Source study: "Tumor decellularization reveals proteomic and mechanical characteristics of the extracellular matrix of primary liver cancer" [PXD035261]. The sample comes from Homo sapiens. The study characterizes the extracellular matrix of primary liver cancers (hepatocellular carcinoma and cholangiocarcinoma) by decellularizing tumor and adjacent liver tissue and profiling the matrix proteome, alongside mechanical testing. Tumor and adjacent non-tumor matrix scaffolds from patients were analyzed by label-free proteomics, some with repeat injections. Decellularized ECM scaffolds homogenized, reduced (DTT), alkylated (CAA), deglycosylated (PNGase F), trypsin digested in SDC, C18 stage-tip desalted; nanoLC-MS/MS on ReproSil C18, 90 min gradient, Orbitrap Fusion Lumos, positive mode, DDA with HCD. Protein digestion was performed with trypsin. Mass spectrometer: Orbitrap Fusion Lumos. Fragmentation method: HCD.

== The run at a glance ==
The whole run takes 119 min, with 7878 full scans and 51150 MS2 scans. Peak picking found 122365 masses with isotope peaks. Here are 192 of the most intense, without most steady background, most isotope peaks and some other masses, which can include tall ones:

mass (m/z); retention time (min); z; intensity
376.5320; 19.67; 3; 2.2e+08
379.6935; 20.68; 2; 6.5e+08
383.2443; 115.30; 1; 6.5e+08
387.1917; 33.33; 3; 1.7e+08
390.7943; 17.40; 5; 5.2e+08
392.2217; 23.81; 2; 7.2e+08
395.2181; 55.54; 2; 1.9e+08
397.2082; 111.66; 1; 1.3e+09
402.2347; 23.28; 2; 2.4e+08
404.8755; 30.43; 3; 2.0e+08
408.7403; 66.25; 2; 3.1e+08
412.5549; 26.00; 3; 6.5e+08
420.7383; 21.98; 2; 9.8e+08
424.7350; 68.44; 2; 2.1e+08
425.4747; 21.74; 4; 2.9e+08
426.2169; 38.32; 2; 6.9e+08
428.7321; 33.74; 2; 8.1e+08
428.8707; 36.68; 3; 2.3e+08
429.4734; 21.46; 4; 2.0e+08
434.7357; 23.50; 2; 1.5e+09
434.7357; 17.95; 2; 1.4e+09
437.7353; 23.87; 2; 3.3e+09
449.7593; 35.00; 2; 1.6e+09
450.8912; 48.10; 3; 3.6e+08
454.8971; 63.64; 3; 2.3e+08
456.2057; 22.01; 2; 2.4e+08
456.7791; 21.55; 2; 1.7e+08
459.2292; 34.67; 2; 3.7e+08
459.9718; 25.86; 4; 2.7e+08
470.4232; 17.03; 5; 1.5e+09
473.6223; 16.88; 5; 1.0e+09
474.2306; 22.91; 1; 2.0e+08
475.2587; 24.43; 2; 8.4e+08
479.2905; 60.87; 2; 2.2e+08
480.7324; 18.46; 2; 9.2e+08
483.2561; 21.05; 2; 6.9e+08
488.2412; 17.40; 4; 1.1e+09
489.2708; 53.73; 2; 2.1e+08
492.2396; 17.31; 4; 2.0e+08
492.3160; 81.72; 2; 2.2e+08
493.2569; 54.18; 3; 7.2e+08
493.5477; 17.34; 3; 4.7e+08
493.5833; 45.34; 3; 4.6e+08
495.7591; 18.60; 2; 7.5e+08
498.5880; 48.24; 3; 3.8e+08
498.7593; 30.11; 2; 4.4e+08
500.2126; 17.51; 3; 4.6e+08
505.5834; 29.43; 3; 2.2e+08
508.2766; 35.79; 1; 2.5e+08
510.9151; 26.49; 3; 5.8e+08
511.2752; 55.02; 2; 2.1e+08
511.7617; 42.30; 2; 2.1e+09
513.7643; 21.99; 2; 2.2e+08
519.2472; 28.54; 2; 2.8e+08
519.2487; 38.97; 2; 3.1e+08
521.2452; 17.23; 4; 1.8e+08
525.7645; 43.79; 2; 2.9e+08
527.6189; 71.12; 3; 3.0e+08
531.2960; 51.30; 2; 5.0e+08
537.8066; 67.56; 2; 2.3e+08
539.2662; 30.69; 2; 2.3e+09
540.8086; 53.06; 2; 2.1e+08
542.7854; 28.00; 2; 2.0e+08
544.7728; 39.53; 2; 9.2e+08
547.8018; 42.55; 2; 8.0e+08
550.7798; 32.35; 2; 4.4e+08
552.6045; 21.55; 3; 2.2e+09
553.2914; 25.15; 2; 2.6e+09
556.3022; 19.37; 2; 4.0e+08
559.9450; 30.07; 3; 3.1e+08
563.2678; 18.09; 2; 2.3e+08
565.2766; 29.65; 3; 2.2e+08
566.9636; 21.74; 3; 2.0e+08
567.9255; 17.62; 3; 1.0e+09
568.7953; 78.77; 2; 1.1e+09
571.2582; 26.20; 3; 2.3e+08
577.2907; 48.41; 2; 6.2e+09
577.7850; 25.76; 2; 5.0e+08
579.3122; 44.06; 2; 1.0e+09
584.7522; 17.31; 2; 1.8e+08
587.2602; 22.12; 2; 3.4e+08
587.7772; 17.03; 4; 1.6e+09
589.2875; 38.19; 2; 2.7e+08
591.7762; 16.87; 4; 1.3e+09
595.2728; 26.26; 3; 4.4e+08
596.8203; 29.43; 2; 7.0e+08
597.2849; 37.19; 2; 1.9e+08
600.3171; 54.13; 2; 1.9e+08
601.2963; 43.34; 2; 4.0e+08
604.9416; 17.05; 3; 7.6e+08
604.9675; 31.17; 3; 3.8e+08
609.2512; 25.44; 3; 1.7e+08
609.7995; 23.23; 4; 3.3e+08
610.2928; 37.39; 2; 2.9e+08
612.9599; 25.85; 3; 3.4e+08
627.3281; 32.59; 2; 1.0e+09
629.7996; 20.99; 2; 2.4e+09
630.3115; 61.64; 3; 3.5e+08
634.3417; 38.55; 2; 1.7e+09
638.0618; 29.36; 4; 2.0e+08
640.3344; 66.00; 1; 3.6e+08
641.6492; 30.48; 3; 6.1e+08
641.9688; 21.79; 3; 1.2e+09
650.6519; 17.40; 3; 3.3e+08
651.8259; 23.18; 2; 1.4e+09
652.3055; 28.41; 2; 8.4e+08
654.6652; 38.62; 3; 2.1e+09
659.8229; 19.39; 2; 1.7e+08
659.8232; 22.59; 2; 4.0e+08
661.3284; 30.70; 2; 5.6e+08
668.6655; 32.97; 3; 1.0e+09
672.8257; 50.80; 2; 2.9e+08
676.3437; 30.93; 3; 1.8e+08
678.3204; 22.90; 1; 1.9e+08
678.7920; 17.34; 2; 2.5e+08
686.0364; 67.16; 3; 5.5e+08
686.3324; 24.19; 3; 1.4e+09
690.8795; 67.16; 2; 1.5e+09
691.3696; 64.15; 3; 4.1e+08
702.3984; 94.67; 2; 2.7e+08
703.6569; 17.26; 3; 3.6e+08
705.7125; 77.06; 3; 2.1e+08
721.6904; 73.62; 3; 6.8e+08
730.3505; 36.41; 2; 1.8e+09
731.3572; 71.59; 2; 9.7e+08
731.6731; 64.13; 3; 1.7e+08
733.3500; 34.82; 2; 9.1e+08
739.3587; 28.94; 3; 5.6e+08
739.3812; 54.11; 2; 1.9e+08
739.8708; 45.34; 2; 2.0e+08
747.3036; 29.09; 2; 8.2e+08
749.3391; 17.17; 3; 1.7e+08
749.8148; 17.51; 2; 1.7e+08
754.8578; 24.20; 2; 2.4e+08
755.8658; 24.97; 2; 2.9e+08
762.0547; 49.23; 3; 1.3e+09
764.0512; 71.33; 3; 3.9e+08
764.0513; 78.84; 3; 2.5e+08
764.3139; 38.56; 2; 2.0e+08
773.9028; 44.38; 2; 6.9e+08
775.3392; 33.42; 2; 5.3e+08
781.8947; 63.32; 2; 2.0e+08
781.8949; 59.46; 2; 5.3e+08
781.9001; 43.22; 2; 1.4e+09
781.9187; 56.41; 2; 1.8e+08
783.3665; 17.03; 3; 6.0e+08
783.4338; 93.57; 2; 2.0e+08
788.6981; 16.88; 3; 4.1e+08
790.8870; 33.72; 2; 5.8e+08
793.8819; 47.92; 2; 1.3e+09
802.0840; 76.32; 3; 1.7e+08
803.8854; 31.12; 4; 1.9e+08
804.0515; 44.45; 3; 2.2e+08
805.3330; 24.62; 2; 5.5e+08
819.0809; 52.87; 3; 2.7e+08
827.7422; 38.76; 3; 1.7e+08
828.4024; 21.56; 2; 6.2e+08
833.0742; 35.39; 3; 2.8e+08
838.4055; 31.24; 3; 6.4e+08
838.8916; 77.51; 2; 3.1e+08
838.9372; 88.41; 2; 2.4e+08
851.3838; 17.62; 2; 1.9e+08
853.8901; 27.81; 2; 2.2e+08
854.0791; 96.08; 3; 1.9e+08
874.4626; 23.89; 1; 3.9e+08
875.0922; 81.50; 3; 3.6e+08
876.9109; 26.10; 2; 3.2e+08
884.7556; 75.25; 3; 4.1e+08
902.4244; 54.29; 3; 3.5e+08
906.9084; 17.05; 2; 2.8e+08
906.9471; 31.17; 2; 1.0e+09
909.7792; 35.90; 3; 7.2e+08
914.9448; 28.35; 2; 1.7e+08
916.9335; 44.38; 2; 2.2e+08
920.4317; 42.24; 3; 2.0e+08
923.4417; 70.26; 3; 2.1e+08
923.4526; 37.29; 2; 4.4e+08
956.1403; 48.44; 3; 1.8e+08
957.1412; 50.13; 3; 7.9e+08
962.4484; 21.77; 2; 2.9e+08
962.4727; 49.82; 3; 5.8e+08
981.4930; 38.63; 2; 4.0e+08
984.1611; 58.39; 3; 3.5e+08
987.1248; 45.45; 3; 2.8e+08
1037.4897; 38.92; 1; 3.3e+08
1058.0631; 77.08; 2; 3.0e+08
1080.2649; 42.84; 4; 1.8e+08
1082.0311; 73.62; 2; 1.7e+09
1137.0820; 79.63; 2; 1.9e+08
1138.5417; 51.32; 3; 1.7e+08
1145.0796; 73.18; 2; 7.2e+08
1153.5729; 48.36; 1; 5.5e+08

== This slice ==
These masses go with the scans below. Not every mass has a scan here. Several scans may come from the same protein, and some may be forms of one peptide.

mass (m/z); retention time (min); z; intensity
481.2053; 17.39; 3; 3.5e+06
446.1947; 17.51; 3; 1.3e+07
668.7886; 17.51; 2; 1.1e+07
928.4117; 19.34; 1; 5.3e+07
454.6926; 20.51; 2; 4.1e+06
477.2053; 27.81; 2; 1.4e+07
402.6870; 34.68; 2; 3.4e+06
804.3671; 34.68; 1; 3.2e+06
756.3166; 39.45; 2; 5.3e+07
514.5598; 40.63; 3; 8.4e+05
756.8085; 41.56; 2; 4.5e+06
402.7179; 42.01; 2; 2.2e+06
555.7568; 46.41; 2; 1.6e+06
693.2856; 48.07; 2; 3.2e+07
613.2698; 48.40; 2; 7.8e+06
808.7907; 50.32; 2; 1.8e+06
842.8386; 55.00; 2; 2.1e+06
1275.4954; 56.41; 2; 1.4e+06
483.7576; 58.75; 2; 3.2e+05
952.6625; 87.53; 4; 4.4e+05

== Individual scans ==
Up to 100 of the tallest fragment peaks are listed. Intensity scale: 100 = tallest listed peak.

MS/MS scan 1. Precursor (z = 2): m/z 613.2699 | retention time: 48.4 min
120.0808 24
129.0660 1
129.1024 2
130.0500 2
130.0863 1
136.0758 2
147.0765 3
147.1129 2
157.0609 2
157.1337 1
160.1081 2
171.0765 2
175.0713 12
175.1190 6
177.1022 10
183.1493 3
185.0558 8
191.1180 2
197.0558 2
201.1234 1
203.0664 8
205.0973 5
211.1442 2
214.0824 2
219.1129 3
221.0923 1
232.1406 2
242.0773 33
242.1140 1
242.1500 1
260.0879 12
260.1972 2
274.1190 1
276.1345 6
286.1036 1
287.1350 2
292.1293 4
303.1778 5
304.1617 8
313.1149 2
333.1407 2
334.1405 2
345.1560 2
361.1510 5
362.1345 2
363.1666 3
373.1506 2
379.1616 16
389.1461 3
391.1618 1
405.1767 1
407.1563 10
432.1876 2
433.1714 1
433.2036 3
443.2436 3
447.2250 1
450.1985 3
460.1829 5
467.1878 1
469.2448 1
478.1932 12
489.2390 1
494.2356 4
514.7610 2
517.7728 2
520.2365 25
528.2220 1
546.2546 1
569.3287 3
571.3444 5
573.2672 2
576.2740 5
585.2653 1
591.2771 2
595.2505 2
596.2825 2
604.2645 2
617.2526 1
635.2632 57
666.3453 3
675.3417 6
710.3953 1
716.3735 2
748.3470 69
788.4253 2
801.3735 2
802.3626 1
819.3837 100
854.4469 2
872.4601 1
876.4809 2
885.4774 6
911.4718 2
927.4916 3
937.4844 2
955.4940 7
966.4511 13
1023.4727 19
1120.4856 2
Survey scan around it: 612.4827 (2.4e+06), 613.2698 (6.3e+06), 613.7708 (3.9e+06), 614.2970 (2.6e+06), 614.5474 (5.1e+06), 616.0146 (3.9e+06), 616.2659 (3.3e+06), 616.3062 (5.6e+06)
Peak annotations: [(819.38, "y7"), (748.35, "y6"), (635.26, "y5"), (242.08, "b3-18"), (520.24, "y4"), (120.08, "Imm-F"), (1023.47, "y9"), (379.16, "a4"), (966.45, "y8"), (175.07, "a2"), (260.09, "b3"), (478.19, "b5"), (177.10, "internal GF-28"), (407.16, "b4"), (185.06, "b2-18"), (304.16, "y2"), (203.07, "b2"), (175.12, "y1"), (276.13, "internal GFA"), (460.18, "b5-18"), (205.10, "internal GF"), (292.13, "internal SGF"), (450.20, "a5"), (219.11, "internal FA"), (363.17, "internal SGFA"), (389.15, "b4-18"), (433.20, "y3"), (591.28, "b6"), (604.26, "parent-18^2+"), (801.37, "y7-18"), (573.27, "b6-18"), (191.12, "internal FA-28"), (287.14, "y2-17"), (274.12, "internal SGF-18"), (617.25, "y5-18"), (802.36, "y7-17"), (447.23, "internal FALD")]
First choice: DSGFALDSEER (0.99)

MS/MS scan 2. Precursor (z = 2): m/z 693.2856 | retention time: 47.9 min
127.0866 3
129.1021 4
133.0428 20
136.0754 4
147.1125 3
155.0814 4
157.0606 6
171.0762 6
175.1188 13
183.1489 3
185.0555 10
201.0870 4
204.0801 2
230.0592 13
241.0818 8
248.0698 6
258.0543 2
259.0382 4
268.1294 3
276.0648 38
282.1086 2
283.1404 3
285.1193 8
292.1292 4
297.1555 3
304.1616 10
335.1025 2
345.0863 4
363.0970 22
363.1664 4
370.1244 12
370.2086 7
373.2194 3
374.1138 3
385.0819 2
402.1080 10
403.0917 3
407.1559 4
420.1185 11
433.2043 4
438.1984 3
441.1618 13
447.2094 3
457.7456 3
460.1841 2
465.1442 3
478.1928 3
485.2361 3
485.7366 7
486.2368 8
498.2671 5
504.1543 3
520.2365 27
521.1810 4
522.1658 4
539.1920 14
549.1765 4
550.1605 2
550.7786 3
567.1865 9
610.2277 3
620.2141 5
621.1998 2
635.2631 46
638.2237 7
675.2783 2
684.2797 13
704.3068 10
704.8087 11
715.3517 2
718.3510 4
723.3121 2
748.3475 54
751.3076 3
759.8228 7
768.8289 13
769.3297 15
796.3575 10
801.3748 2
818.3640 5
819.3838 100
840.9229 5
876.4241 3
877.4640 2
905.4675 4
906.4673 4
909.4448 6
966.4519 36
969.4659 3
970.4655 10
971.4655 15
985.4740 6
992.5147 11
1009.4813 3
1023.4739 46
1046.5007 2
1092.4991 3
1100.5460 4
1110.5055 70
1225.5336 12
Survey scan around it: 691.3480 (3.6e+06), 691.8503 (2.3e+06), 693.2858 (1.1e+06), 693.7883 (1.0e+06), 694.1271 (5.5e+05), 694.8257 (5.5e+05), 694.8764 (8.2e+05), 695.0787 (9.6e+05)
Against scan 1, the neutral mass is about 160.03 Da heavier. The peaks in common include scan 1's y2, y3, y4, y5, y6, y7, y8 and y9. Shifted by that mass: that scan's b2 to 363.10 (b3 here), b3 to 420.12 (b4 here), b4 to 567.19 (b5 here), b5 to 638.22 (b6 here), b6 to 751.31 (b7 here).
Peak annotations: [(819.38, "y7"), (1110.51, "y10"), (748.35, "y6"), (635.26, "y5"), (1023.47, "y9"), (276.06, "b2"), (966.45, "y8"), (520.24, "y4"), (363.10, "b3"), (133.04, "a1"), (539.19, "a5"), (175.12, "y1"), (684.28, "parent-18^2+"), (1225.53, "y11"), (420.12, "b4"), (304.16, "y2"), (402.11, "b4-18"), (567.19, "b5"), (638.22, "b6"), (248.07, "a2"), (620.21, "b6-18"), (345.09, "b3-18"), (407.16, "internal DSGF"), (363.17, "internal SGFA"), (549.18, "b5-18"), (292.13, "internal SGF"), (433.20, "y3"), (751.31, "b7"), (1092.50, "y10-18"), (610.23, "a6"), (723.31, "a7"), (258.05, "b2-18"), (335.10, "a3"), (801.37, "y7-18")]
First choice: C(cam)DSGFALDSEER (0.99)

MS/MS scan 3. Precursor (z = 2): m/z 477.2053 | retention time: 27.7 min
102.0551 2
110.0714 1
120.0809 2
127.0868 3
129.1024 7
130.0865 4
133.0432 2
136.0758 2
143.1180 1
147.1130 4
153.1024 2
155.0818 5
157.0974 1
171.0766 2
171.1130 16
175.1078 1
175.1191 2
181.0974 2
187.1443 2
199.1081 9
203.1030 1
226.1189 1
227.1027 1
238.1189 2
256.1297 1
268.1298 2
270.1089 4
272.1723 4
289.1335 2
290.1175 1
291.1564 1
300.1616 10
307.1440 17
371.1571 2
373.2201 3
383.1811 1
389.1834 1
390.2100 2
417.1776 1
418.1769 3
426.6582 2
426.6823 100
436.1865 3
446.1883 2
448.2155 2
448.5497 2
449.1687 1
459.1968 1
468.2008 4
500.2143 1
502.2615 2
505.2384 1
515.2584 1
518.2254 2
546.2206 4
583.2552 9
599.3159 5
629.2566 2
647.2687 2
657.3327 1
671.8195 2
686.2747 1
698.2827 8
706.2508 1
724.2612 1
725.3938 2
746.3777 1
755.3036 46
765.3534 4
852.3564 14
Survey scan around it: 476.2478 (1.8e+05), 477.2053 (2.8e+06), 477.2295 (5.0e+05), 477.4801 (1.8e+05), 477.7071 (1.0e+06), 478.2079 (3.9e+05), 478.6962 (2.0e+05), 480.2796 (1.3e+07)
Peak annotations: [(426.68, "y7^2+"), (755.30, "y6"), (307.14, "y2"), (171.11, "a2"), (852.36, "y7"), (583.26, "y4"), (199.11, "b2"), (698.28, "y5"), (129.10, "y1-18"), (155.08, "internal PG"), (468.20, "parent-18^2+"), (147.11, "y1"), (270.11, "internal PGD"), (546.22, "internal PGDFE"), (130.09, "y1-17"), (418.18, "y3-18"), (436.19, "y3"), (127.09, "internal PG-28"), (371.16, "b4"), (629.26, "b6-18"), (647.27, "b6"), (102.06, "Imm-E"), (120.08, "Imm-F"), (133.04, "Imm-C(cam)"), (289.13, "y2-18"), (181.10, "b2-18"), (238.12, "b3-18"), (518.23, "b5"), (417.18, "internal PGDF"), (706.25, "internal PGDFEC(cam)"), (500.21, "b5-18"), (256.13, "b3"), (290.12, "y2-17"), (449.17, "internal GDFE")]
First choice: TPGDFEC(cam)K (0.99)

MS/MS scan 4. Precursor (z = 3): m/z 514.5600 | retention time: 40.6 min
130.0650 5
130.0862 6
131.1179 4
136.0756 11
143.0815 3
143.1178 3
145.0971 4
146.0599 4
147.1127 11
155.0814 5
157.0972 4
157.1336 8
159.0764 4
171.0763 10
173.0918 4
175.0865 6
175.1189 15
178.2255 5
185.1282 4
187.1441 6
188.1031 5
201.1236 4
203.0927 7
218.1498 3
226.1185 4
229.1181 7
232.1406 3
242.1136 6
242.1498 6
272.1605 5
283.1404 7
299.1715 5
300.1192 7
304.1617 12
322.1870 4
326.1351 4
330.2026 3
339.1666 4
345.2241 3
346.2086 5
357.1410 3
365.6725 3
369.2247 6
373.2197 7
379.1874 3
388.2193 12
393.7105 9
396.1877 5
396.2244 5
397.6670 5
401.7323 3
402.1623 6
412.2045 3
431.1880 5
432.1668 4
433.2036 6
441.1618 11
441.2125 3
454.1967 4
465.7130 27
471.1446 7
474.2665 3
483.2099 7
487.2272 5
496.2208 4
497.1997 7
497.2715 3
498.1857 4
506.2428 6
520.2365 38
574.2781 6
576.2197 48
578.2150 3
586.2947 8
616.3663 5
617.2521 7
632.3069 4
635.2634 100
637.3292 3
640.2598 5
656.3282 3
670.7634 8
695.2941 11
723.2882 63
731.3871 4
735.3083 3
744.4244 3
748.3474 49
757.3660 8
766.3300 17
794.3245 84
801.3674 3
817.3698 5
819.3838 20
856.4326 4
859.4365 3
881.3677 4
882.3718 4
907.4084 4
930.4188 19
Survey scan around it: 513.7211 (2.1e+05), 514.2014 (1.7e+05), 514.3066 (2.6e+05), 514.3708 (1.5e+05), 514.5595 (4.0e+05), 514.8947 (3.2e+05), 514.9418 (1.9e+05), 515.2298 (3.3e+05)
Relative to scan 2, this peptide measures about 156.10 Da heavier. The peaks in common include scan 2's y1, y2, y3, y4, y5, y6 and y7. Moved by the same mass: that scan's b2 to 432.17 (b3 here), b4 to 576.22 (b5 here), b5 to 723.29 (b6 here), b6 to 794.32 (b7 here), b7 to 907.41 (b8 here).
Peak annotations: [(635.26, "y5"), (794.32, "b7"), (723.29, "b6"), (748.35, "y6"), (576.22, "b5"), (520.24, "y4"), (819.38, "y7"), (766.33, "a7"), (175.12, "y1"), (304.16, "y2"), (695.29, "a6"), (157.13, "internal AL-28"), (617.25, "y5-18"), (229.12, "internal LD"), (433.20, "y3"), (397.67, "b7^2+"), (432.17, "b3"), (201.12, "internal LD-28"), (907.41, "b8"), (185.13, "internal AL"), (801.37, "y7-18"), (365.67, "y6-18^2+")]
First choice: RC(cam)DSGFALDSEER (0.99)

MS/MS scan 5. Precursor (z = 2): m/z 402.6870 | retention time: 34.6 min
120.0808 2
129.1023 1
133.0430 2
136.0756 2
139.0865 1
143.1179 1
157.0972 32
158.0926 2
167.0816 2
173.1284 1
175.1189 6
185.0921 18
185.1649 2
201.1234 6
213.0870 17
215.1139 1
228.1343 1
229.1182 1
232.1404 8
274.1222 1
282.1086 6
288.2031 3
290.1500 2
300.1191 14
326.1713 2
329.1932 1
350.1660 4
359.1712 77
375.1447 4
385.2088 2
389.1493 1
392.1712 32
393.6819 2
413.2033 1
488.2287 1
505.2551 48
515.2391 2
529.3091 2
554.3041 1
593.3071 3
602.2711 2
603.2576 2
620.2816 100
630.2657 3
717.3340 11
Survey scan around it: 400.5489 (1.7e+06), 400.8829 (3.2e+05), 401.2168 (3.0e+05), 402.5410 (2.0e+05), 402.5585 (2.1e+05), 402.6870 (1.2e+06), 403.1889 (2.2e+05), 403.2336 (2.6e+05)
Peak annotations: [(620.28, "y5"), (359.17, "y6^2+"), (505.26, "y4"), (157.10, "a2"), (392.17, "y3"), (185.09, "b2"), (213.09, "internal PD"), (300.12, "b3"), (717.33, "y6"), (232.14, "y2"), (175.12, "y1"), (201.12, "internal DL-28"), (282.11, "b3-18"), (375.14, "y3-17"), (350.17, "y6-18^2+"), (326.17, "internal PDL"), (602.27, "y5-18"), (133.04, "Imm-C(cam)"), (603.26, "y5-17"), (393.68, "parent-18^2+"), (385.21, "a4"), (158.09, "y1-17"), (167.08, "b2-18"), (215.11, "y2-17"), (274.12, "internal LC(cam)"), (229.12, "internal DL"), (413.20, "b4"), (488.23, "y4-17"), (389.15, "internal DLC(cam)")]
First choice: SPDLC(cam)GR (0.99)

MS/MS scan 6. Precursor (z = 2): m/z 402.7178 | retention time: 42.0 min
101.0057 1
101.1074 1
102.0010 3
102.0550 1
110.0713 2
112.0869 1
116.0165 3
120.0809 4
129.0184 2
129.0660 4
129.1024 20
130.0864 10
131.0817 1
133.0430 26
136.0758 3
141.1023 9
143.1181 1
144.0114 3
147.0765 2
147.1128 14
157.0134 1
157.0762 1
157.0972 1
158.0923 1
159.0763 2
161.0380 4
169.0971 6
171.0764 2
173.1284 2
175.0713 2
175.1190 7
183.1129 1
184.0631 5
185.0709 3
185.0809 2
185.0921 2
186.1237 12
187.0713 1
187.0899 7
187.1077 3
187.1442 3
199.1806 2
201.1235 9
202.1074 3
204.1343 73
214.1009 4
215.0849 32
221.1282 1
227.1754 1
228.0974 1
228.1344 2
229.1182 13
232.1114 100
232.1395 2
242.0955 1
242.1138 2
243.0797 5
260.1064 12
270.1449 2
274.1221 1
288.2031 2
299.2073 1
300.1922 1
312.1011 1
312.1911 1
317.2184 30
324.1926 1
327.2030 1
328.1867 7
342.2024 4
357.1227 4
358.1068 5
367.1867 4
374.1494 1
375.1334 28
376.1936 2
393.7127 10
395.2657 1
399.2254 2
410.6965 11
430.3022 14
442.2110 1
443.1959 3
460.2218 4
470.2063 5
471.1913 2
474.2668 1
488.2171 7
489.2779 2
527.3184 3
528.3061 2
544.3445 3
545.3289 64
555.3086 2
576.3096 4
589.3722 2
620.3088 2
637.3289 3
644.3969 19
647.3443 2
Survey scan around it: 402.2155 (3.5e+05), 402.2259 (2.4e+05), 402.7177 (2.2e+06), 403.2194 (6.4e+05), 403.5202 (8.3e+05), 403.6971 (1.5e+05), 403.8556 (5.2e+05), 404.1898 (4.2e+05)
Peak annotations: [(232.11, "a2"), (204.13, "y2"), (545.33, "y5"), (317.22, "y3"), (375.13, "b3"), (133.04, "a1"), (129.10, "y1-18"), (644.40, "y6"), (147.11, "y1"), (430.30, "y4"), (229.12, "internal N(deam)L"), (186.12, "y2-18"), (260.11, "b2"), (130.09, "y1-17"), (393.71, "parent-18^2+"), (201.12, "internal N(deam)L-28"), (328.19, "internal VN(deam)L"), (488.22, "b4"), (470.21, "b4-18"), (358.11, "b3-17"), (460.22, "a4"), (342.20, "internal N(deam)LI"), (357.12, "b3-18"), (187.11, "y2-17"), (399.23, "internal N(deam)LIG"), (471.19, "b4-17"), (199.18, "internal LI-28"), (528.31, "y5-17"), (227.18, "internal LI"), (101.11, "Imm-K"), (299.21, "y3-18"), (242.10, "b2-18"), (300.19, "y3-17")]
First choice: C(cam)VN(deam)LIGK (0.99)

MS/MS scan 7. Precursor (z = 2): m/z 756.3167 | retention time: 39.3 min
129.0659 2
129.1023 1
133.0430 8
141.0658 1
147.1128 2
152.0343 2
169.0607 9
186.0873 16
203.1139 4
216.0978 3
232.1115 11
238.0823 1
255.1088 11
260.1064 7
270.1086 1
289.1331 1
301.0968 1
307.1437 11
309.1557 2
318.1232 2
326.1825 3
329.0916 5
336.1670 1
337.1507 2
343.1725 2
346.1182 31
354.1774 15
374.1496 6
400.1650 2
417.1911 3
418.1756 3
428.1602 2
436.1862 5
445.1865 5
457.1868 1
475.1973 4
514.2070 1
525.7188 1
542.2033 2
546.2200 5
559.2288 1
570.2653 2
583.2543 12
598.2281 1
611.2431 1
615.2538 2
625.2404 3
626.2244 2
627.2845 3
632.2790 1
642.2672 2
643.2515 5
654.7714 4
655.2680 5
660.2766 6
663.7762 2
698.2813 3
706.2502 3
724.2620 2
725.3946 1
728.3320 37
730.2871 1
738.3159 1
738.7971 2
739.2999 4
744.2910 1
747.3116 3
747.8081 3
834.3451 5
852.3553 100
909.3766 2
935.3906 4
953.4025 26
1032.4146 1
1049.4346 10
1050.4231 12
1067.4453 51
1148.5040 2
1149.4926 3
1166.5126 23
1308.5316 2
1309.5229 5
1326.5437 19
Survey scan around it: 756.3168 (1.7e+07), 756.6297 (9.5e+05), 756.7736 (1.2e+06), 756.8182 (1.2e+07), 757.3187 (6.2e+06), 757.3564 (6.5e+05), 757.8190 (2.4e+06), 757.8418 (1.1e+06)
Against scan 3, this peptide measures about 558.22 Da heavier. The peaks in common include that scan's y1, y2, y3, y4, y5 and y7.
Peak annotations: [(852.36, "y7"), (1067.45, "y9"), (346.12, "b3"), (953.40, "y8"), (1166.51, "y10"), (1326.54, "y11"), (186.09, "b2"), (1050.42, "y9-17"), (583.25, "y4"), (307.14, "y2"), (232.11, "internal C(cam)V-28"), (1049.43, "y9-18"), (169.06, "b2-17"), (133.04, "Imm-C(cam)"), (260.11, "internal C(cam)V"), (660.28, "b6"), (374.15, "internal C(cam)VN"), (655.27, "y11-17^2+"), (834.35, "y7-18"), (329.09, "b3-17"), (643.25, "b6-17"), (436.19, "y3"), (445.19, "b4"), (546.22, "internal PGDFE"), (1309.52, "y11-17"), (654.77, "y11-18^2+"), (475.20, "internal C(cam)VNT"), (935.39, "y8-18"), (747.81, "parent-17^2+"), (698.28, "y5"), (1149.49, "y10-17"), (747.31, "parent-18^2+"), (216.10, "internal NT"), (706.25, "internal PGDFEC(cam)"), (418.18, "y3-18"), (417.19, "a4"), (147.11, "y1"), (1148.50, "y10-18"), (542.20, "b5-17"), (642.27, "b6-18"), (663.78, "y11^2+"), (1308.53, "y11-18"), (318.12, "a3"), (428.16, "b4-17"), (559.23, "b5"), (270.11, "internal PGD"), (632.28, "a6"), (129.10, "y1-18"), (289.13, "y2-18"), (525.72, "y9-17^2+")]
First choice: GQC(cam)VNTPGDFEC(cam)K (0.99)

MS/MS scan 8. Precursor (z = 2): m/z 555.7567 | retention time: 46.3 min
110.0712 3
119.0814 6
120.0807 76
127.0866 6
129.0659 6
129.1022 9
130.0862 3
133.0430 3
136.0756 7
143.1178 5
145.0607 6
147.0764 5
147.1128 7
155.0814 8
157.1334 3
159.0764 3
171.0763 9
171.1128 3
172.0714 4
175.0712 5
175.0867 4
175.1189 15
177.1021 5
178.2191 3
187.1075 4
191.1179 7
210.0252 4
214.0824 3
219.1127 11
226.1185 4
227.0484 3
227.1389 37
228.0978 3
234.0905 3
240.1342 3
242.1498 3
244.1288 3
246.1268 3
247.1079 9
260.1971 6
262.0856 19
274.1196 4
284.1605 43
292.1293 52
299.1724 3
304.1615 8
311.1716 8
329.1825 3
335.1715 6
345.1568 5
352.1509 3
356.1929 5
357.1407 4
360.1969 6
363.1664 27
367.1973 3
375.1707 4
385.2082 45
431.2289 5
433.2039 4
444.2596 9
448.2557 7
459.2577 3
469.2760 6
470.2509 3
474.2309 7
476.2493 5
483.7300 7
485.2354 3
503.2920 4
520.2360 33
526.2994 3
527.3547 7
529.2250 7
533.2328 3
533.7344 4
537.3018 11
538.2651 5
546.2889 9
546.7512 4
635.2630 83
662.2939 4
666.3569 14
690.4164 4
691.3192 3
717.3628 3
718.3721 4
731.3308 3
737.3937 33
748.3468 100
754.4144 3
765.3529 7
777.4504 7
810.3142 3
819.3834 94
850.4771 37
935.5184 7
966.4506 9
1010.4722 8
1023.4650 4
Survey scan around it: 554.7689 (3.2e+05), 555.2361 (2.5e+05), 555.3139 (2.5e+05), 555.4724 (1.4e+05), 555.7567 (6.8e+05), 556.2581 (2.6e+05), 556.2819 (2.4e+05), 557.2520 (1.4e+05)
Against scan 1, the neutral mass is about 115.03 Da lighter. Recurring here: that scan's y2, y3, y4, y5, y6, y7, y8 and y9. Shifted by that mass: that scan's b3 to 145.06 (b2 here), b4 to 292.13 (b3 here), b5 to 363.17 (b4 here), b6 to 476.25 (b5 here).
Peak annotations: [(748.35, "y6"), (819.38, "y7"), (635.26, "y5"), (120.08, "Imm-F"), (292.13, "b3"), (520.24, "y4"), (363.17, "b4"), (175.12, "y1"), (219.11, "internal FA"), (966.45, "y8"), (304.16, "y2"), (191.12, "internal FA-28"), (448.26, "a5"), (483.73, "y8^2+"), (335.17, "a4"), (145.06, "b2"), (476.25, "b5"), (345.16, "b4-18"), (546.75, "parent-18^2+"), (433.20, "y3"), (274.12, "b3-18"), (1023.47, "y9")]
First choice: SGFALDSEER (0.99)

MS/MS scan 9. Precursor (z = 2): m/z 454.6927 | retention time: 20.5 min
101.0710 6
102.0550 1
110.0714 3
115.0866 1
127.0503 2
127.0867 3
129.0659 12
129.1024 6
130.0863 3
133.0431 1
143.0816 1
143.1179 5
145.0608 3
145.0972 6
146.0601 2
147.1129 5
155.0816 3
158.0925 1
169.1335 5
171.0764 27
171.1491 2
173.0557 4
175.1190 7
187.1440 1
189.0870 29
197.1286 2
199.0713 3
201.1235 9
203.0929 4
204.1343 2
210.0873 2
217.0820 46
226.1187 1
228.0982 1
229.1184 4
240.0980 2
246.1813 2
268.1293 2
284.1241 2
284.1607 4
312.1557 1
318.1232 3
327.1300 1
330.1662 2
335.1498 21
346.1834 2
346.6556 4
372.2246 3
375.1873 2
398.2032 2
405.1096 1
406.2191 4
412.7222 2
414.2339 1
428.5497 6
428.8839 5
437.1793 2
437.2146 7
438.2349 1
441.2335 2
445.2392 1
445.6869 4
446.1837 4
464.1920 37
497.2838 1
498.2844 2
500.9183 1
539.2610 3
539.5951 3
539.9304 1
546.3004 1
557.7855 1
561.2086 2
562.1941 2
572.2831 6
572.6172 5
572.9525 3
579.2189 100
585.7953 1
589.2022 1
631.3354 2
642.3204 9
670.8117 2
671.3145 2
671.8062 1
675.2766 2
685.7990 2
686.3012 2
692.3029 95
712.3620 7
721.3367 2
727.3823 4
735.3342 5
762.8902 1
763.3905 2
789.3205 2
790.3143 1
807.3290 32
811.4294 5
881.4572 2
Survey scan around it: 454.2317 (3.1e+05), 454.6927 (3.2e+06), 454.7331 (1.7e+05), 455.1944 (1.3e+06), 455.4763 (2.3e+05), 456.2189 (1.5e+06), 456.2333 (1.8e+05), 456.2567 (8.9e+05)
Peak annotations: [(579.22, "y4"), (692.30, "y5"), (217.08, "b2"), (464.19, "y3"), (807.33, "y6"), (189.09, "a2"), (335.15, "y2"), (201.12, "internal DI-28"), (175.12, "y1"), (346.66, "y5^2+"), (446.18, "parent-17^2+"), (229.12, "internal DI"), (445.69, "parent-18^2+"), (318.12, "y2-17"), (199.07, "b2-18"), (562.19, "y4-17"), (675.28, "y5-17"), (789.32, "y6-18"), (330.17, "b3"), (561.21, "y4-18"), (102.06, "Imm-E"), (158.09, "y1-17"), (133.04, "Imm-C(cam)"), (312.16, "b3-18"), (405.11, "internal DEC(cam)")]
First choice: TDIDEC(cam)R (0.99)

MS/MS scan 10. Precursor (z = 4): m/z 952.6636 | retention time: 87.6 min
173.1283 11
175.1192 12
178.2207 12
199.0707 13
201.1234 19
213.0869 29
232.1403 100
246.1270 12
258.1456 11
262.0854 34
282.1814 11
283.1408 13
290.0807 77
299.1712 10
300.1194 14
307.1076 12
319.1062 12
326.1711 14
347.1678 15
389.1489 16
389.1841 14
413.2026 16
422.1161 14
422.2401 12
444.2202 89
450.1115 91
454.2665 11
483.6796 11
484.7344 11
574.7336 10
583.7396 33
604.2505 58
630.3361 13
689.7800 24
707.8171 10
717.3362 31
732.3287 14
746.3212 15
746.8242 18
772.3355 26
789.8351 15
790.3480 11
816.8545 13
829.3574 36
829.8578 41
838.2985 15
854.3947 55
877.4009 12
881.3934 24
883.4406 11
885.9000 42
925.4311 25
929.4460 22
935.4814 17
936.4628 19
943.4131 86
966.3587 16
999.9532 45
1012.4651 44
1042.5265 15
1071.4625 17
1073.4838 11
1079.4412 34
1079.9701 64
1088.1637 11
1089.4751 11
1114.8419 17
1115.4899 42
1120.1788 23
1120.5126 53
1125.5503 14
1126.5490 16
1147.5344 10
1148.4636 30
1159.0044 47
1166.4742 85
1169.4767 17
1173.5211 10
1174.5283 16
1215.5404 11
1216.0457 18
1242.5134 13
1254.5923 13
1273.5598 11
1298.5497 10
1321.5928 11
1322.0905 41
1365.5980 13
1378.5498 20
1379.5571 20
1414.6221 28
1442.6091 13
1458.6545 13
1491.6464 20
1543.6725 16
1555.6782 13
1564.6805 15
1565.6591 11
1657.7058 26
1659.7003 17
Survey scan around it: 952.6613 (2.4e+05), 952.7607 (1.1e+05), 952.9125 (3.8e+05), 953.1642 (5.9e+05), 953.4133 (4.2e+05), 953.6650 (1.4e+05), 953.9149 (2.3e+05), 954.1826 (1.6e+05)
Peak annotations: [(232.14, "y2"), (450.11, "b3"), (444.22, "y4"), (943.41, "y16^2+"), (1166.47, "b10"), (290.08, "b2"), (1079.97, "y18^2+"), (604.25, "y5"), (854.39, "y7"), (1159.00, "y20^2+"), (999.95, "y17^2+"), (1012.47, "y9"), (885.90, "y15^2+"), (1115.49, "y19^2+"), (829.86, "y14^2+ iso1"), (829.36, "y14^2+"), (1079.44, "b9"), (262.09, "a2"), (583.74, "b10^2+"), (717.34, "y6"), (1148.46, "b10-18"), (213.09, "internal PN(deam)"), (1414.62, "y12"), (772.34, "y13^2+"), (1657.71, "y14"), (925.43, "y8"), (201.12, "internal LS"), (1216.05, "y21^2+ iso1"), (1071.46, "y18-17^2+"), (389.15, "internal C(cam)ID"), (1126.55, "y10 iso1"), (1543.67, "y13"), (966.36, "b8"), (347.17, "y3"), (838.30, "b7"), (422.12, "a3"), (1125.55, "y10"), (1254.59, "y11"), (630.34, "internal PPGHQL"), (175.12, "y1"), (319.11, "internal SAC(cam)"), (483.68, "b8^2+"), (1215.54, "y21^2+"), (173.13, "internal LS-28"), (574.73, "b10-18^2+"), (707.82, "y12^2+")]
First choice: C(cam)EC(cam)PPGHQLSPNISAC(cam)IDINEC(cam)ELSAHLC(cam)PN(deam)GR isolated at M+1 (0.90)

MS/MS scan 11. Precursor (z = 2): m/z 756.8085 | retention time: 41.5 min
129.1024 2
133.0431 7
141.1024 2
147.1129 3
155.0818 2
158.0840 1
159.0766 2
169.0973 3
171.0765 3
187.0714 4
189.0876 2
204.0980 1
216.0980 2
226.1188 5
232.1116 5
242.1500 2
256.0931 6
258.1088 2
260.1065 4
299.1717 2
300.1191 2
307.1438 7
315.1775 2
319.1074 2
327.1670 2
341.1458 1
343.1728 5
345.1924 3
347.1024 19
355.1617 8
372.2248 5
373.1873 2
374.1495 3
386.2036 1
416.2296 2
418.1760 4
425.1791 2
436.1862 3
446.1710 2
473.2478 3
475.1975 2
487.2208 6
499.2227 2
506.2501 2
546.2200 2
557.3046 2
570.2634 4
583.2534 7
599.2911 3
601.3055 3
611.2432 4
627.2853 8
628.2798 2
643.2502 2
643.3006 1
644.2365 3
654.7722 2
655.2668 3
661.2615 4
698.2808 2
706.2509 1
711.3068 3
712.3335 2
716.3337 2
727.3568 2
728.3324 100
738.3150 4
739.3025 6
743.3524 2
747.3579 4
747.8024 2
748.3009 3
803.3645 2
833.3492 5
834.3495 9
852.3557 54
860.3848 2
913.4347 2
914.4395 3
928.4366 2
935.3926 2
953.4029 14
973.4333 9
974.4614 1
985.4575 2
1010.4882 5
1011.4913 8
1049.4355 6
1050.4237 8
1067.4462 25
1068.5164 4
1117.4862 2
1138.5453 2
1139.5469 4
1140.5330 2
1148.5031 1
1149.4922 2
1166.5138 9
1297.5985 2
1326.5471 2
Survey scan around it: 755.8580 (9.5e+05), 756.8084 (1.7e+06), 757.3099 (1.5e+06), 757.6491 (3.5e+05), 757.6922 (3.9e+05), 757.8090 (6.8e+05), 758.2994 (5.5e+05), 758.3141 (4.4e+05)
Against scan 7, this peptide measures about 0.98 Da heavier. Recurring here: that scan's y3, y4, y5, y7, y8, y9, y10 and y11. Moved by the same mass: that scan's b2 to 187.07, b3 to 347.10, b4 to 446.17, b6 to 661.26.
Peak annotations: [(852.36, "y7"), (1067.45, "y9"), (347.10, "b3"), (953.40, "y8"), (1166.51, "y10"), (834.35, "y7-18"), (1050.42, "y9-17"), (583.25, "y4"), (133.04, "Imm-C(cam)"), (307.14, "y2"), (1049.44, "y9-18"), (661.26, "b6"), (418.18, "y3-18"), (187.07, "b2"), (644.24, "b6-17"), (374.15, "internal C(cam)VN"), (748.30, "parent-17^2+"), (436.19, "y3"), (147.11, "y1"), (655.27, "y11-17^2+"), (546.22, "internal PGDFE"), (129.10, "y1-18"), (935.39, "y8-18"), (319.11, "a3"), (698.28, "y5"), (446.17, "b4"), (1149.49, "y10-17"), (747.80, "parent-18^2+"), (643.25, "b6-18"), (159.08, "a2"), (654.77, "y11-18^2+"), (1326.55, "y11"), (475.20, "internal C(cam)VNT"), (1148.50, "y10-18"), (706.25, "internal PGDFEC(cam)")]
First choice: GQ(deam)C(cam)VNTPGDFEC(cam)K (0.99)

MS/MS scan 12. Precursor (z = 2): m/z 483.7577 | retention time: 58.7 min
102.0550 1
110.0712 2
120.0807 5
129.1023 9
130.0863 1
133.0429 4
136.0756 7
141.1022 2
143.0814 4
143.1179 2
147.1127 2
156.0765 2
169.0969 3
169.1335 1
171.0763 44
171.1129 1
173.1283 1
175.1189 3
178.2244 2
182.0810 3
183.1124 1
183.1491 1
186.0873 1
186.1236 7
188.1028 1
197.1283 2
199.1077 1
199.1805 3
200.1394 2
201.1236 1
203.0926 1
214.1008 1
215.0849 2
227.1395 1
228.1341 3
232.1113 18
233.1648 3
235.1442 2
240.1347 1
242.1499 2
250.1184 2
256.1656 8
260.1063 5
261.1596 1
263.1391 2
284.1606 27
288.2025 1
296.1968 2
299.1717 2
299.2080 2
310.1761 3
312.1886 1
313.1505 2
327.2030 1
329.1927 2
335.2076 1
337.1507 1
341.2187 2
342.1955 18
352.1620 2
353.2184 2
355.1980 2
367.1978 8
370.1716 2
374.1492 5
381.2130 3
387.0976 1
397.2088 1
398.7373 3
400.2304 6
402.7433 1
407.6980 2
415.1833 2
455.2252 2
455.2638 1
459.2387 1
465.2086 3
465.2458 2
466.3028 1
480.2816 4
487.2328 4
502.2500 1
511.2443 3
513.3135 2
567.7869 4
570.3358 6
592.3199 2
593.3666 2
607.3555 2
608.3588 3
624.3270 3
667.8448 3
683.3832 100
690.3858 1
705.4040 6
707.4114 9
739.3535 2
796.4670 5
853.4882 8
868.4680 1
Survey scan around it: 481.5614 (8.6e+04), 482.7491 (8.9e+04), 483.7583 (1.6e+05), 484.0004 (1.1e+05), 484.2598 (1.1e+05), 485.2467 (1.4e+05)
Peak annotations: [(232.11, "a2"), (707.41, "y6"), (367.20, "y3"), (136.08, "Imm-Y"), (374.15, "b3"), (260.11, "b2"), (480.28, "y4"), (133.04, "a1"), (487.23, "b4"), (310.18, "y2"), (182.08, "y1"), (593.37, "y5"), (459.24, "a4"), (690.39, "y6-17")]
First choice: C(cam)VNLIGKY (0.85)

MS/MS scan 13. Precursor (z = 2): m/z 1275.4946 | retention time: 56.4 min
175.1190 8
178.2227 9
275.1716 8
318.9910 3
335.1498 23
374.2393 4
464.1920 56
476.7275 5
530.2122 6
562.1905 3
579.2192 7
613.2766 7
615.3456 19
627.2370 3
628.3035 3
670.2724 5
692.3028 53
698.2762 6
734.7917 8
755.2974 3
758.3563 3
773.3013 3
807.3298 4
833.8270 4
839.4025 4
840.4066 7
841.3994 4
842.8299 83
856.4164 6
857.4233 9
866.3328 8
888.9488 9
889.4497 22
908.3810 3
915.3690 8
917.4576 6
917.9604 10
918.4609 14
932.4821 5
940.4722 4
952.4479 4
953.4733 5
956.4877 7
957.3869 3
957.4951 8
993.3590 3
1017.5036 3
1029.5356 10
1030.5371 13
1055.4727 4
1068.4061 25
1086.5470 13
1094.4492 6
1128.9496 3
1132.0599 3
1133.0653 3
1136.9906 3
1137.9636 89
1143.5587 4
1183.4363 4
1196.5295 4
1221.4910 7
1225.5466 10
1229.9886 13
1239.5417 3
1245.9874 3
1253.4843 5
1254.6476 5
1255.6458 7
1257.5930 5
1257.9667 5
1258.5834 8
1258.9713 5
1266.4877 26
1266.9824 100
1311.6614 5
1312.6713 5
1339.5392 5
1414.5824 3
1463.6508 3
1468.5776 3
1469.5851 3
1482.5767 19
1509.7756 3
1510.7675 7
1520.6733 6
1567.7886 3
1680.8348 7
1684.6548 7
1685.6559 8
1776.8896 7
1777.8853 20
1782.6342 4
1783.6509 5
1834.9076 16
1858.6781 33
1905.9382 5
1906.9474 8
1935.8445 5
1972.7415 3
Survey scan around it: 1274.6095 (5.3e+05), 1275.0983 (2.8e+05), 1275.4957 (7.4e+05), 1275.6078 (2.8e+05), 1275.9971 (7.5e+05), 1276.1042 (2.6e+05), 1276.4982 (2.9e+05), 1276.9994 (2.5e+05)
Relative to scan 2, this peptide measures about 1164.42 Da heavier. Shared peaks include that scan's y1. Moved by the same mass: scan 2's y2 to 1468.58 (y11 here), y4 to 1684.65 (y13 here).
Peak annotations: [(1266.98, "parent-17^2+"), (1137.96, "y19^2+"), (842.83, "y13^2+"), (464.19, "y3"), (692.30, "y5"), (1858.68, "b16"), (1266.49, "parent-18^2+"), (1068.41, "y8"), (335.15, "y2"), (1482.58, "b13"), (734.79, "y11^2+"), (866.33, "b8"), (1685.66, "y13 iso1"), (175.12, "y1"), (1684.65, "y13"), (579.22, "y4"), (1094.45, "y18^2+"), (670.27, "y10^2+"), (1339.54, "y10"), (1183.44, "y9"), (807.33, "y6"), (833.83, "y13-18^2+"), (908.38, "y7"), (1469.59, "y11 iso1"), (1468.58, "y11"), (562.19, "y4-17"), (1128.95, "y19-18^2+")]
First choice: C(cam)DSGFALDSEERN(deam)C(cam)TDIDEC(cam)R (0.99)

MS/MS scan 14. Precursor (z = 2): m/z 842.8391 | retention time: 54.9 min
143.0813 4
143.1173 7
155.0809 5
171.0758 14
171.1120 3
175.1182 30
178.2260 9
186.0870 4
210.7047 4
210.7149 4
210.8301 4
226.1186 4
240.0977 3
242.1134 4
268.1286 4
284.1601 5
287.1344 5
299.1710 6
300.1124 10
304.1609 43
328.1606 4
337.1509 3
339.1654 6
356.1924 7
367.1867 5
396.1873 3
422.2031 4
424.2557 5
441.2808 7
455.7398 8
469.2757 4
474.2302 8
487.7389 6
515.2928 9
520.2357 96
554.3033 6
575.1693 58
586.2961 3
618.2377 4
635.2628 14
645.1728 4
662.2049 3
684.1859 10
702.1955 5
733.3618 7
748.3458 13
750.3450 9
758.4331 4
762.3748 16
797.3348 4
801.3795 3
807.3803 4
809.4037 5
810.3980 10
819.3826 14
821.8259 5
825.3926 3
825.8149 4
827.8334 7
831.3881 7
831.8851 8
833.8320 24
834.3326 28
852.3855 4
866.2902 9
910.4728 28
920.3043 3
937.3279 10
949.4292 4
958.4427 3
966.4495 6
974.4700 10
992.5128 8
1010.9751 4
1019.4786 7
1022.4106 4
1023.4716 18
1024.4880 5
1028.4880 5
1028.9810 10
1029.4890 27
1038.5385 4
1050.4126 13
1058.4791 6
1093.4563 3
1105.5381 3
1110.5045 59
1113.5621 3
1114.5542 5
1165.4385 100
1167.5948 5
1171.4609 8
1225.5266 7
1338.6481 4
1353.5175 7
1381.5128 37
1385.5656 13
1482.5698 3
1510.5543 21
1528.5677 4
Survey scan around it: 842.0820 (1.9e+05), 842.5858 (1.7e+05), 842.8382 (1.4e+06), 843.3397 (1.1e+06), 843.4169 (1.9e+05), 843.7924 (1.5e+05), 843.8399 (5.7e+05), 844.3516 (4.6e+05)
Against scan 4, this peptide measures about 143.01 Da heavier. The peaks in common include that scan's y1, y2, y4, y5, y6 and y7. Moved by the same mass: scan 4's b3 to 575.17 (b4 here), b6 to 866.29 (b7 here), b7 to 937.33 (b8 here), b8 to 1050.41 (b9 here).
Peak annotations: [(1165.44, "b10"), (520.24, "y4"), (1110.50, "y10"), (575.17, "b4"), (304.16, "y2"), (1381.51, "b12"), (175.12, "y1"), (834.33, "parent-18^2+ iso1"), (833.83, "parent-18^2+"), (1510.55, "b13"), (1023.47, "y9"), (635.26, "y5"), (819.38, "y7"), (1050.41, "b9"), (748.35, "y6"), (1385.57, "y12"), (300.11, "b2"), (937.33, "b8"), (866.29, "b7"), (1353.52, "a12"), (1225.53, "y11"), (966.45, "y8"), (702.20, "b6-17"), (287.13, "y2-17"), (645.17, "b5-17"), (1022.41, "a9"), (618.24, "y5-17"), (949.43, "y8-17"), (801.38, "y7-18"), (662.20, "b5"), (920.30, "b8-17"), (1482.57, "a13")]
First choice: C(pyrocam)RC(cam)DSGFALDSEER (0.75)

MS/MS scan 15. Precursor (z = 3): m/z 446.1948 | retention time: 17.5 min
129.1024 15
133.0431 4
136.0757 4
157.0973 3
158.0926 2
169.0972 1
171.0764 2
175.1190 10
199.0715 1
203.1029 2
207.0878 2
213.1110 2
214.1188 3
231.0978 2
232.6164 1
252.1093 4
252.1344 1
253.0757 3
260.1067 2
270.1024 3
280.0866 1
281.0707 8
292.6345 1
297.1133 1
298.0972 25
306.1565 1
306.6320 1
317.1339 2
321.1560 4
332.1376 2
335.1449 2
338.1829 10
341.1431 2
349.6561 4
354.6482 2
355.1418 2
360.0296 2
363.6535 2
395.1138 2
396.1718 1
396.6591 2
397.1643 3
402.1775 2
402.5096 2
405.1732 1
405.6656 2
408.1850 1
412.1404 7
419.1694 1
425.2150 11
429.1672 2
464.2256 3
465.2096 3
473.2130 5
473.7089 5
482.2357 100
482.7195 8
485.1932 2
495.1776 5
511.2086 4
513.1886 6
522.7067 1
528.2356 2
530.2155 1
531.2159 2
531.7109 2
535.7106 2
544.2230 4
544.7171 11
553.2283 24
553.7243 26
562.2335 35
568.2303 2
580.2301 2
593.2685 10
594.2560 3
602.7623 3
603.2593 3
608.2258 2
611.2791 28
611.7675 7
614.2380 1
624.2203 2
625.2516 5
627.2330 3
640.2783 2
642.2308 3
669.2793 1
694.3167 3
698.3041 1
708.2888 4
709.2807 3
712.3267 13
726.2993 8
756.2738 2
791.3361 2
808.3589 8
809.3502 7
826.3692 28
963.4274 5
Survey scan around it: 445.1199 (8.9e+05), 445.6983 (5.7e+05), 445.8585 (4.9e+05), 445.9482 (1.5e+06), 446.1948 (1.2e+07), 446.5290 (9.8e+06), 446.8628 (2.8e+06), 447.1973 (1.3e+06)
Peak annotations: [(482.24, "y4"), (562.23, "y9^2+"), (611.28, "y5"), (826.37, "y7"), (553.72, "y9-17^2+"), (298.10, "internal C(cam)H"), (553.23, "y9-18^2+"), (129.10, "internal GV-28"), (712.33, "y6"), (425.22, "y3"), (593.27, "y5-18"), (175.12, "y1"), (338.18, "y2"), (808.36, "y7-18"), (726.30, "b7"), (809.35, "y7-17"), (412.14, "internal C(cam)HN"), (611.77, "y10^2+"), (513.19, "internal C(cam)HNT"), (625.25, "b6"), (473.21, "y8-18^2+"), (473.71, "y8-17^2+"), (963.43, "y8"), (511.21, "b5"), (136.08, "Imm-Y"), (252.11, "internal HN"), (708.29, "b7-18"), (133.04, "Imm-C(cam)"), (321.16, "y2-17"), (214.12, "b3"), (397.16, "internal VC(cam)H"), (603.26, "y10-17^2+"), (465.21, "y4-17"), (270.10, "internal C(cam)H-28"), (464.23, "y4-18"), (694.32, "y6-18"), (594.26, "y5-17"), (157.10, "internal GV"), (602.76, "y10-18^2+"), (158.09, "y1-17"), (363.65, "b7^2+"), (213.11, "y3^2+"), (203.10, "internal TE-28"), (354.65, "b7-18^2+"), (231.10, "internal TE"), (640.28, "y11^2+"), (260.11, "internal VC(cam)"), (608.23, "b6-17"), (355.14, "b7-17^2+"), (405.17, "y7-17^2+"), (408.19, "y3-17"), (232.62, "y4-18^2+"), (419.17, "b8-18^2+"), (698.30, "a7")]
First choice: GGVC(cam)HNTEGSYR (0.99)

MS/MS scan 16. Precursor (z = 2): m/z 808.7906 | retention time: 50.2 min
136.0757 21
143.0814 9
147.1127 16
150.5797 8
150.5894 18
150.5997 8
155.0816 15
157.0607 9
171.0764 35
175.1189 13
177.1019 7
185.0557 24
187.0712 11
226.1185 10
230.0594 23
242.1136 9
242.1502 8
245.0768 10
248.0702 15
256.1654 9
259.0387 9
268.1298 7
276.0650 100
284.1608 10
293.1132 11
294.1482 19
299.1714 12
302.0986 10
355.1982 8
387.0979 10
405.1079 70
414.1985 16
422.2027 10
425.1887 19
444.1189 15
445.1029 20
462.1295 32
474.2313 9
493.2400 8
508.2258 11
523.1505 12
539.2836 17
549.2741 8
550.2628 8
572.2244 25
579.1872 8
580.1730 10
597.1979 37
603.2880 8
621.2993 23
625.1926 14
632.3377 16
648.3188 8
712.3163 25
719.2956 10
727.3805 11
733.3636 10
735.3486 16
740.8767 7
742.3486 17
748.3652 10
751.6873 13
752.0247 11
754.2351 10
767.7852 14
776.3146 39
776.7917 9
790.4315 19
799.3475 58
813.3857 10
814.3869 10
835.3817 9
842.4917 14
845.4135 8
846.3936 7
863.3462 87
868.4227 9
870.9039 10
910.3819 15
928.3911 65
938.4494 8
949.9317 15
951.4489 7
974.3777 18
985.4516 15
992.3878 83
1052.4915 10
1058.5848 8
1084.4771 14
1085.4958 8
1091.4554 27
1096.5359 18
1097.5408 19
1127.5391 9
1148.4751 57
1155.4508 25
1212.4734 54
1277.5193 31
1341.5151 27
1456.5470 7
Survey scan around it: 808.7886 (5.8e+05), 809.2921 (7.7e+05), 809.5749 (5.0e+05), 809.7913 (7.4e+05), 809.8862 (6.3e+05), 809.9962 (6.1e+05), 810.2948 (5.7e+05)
Peak annotations: [(276.07, "b2"), (863.35, "y7"), (992.39, "y8"), (405.11, "b3"), (928.39, "y8-64"), (799.35, "y7-64"), (1148.48, "y10-64"), (1212.47, "y10"), (776.31, "y6"), (597.20, "a5"), (462.13, "b4"), (1277.52, "y11-64"), (1091.46, "y9-64"), (1341.52, "y11"), (1155.45, "y9"), (572.22, "y4"), (712.32, "y6-64"), (136.08, "Imm-Y"), (294.15, "y2"), (425.19, "y3"), (974.38, "y8-18"), (147.11, "y1"), (248.07, "a2"), (444.12, "b4-18"), (625.19, "b5"), (508.23, "y4-64"), (302.10, "internal DEG"), (754.24, "b6"), (719.30, "y5"), (387.10, "b3-18"), (776.79, "parent-64^2+"), (1456.55, "y12")]
First choice: C(cam)DEGYESGFM(ox)MM(ox)K (0.90)

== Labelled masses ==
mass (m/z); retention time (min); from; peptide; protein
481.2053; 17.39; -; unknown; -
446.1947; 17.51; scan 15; GGVC(cam)HNTEGSYR; FBN1
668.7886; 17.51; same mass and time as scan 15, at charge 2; GGVC(cam)HNTEGSYR; FBN1
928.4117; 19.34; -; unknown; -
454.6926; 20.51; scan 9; TDIDEC(cam)R; FBN1 (or a close relative)
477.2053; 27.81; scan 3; TPGDFEC(cam)K; FBN1
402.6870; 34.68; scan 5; SPDLC(cam)GR; FBN1
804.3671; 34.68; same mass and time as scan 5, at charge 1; SPDLC(cam)GR; FBN1
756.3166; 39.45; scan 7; GQC(cam)VNTPGDFEC(cam)K; FBN1
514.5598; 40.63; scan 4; RC(cam)DSGFALDSEER; FBN1
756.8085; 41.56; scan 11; GQ(deam)C(cam)VNTPGDFEC(cam)K; FBN1
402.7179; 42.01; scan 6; C(cam)VN(deam)LIGK; FBN1
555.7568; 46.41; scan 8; SGFALDSEER; FBN1
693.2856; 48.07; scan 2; C(cam)DSGFALDSEER; FBN1
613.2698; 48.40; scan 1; DSGFALDSEER; FBN1
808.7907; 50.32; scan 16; C(cam)DEGYESGFM(ox)MM(ox)K; FBN1
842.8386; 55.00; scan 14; C(pyrocam)RC(cam)DSGFALDSEER (uncertain); FBN1, if the peptide is right
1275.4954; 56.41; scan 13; C(cam)DSGFALDSEERN(deam)C(cam)TDIDEC(cam)R; FBN1
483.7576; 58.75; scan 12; C(cam)VNLIGKY; FBN1
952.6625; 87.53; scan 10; C(cam)EC(cam)PPGHQLSPNISAC(cam)IDINEC(cam)ELSAHLC(cam)PN(deam)GR isolated at M+1; FBN1

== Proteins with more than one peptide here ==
- Scans 1, 2, 3, 4, 5, 6, 7, 8, 9, 10, 11, 12, 13, 15 and 16: 14 peptides of Fibrillin-1 (FBN1, P35555). These scans cover residues 1054-1075, 1077-1109 and 1126-1178 of its 2871 residues. 1 of the peptides could also come from a close relative. Scan 14 may belong here too.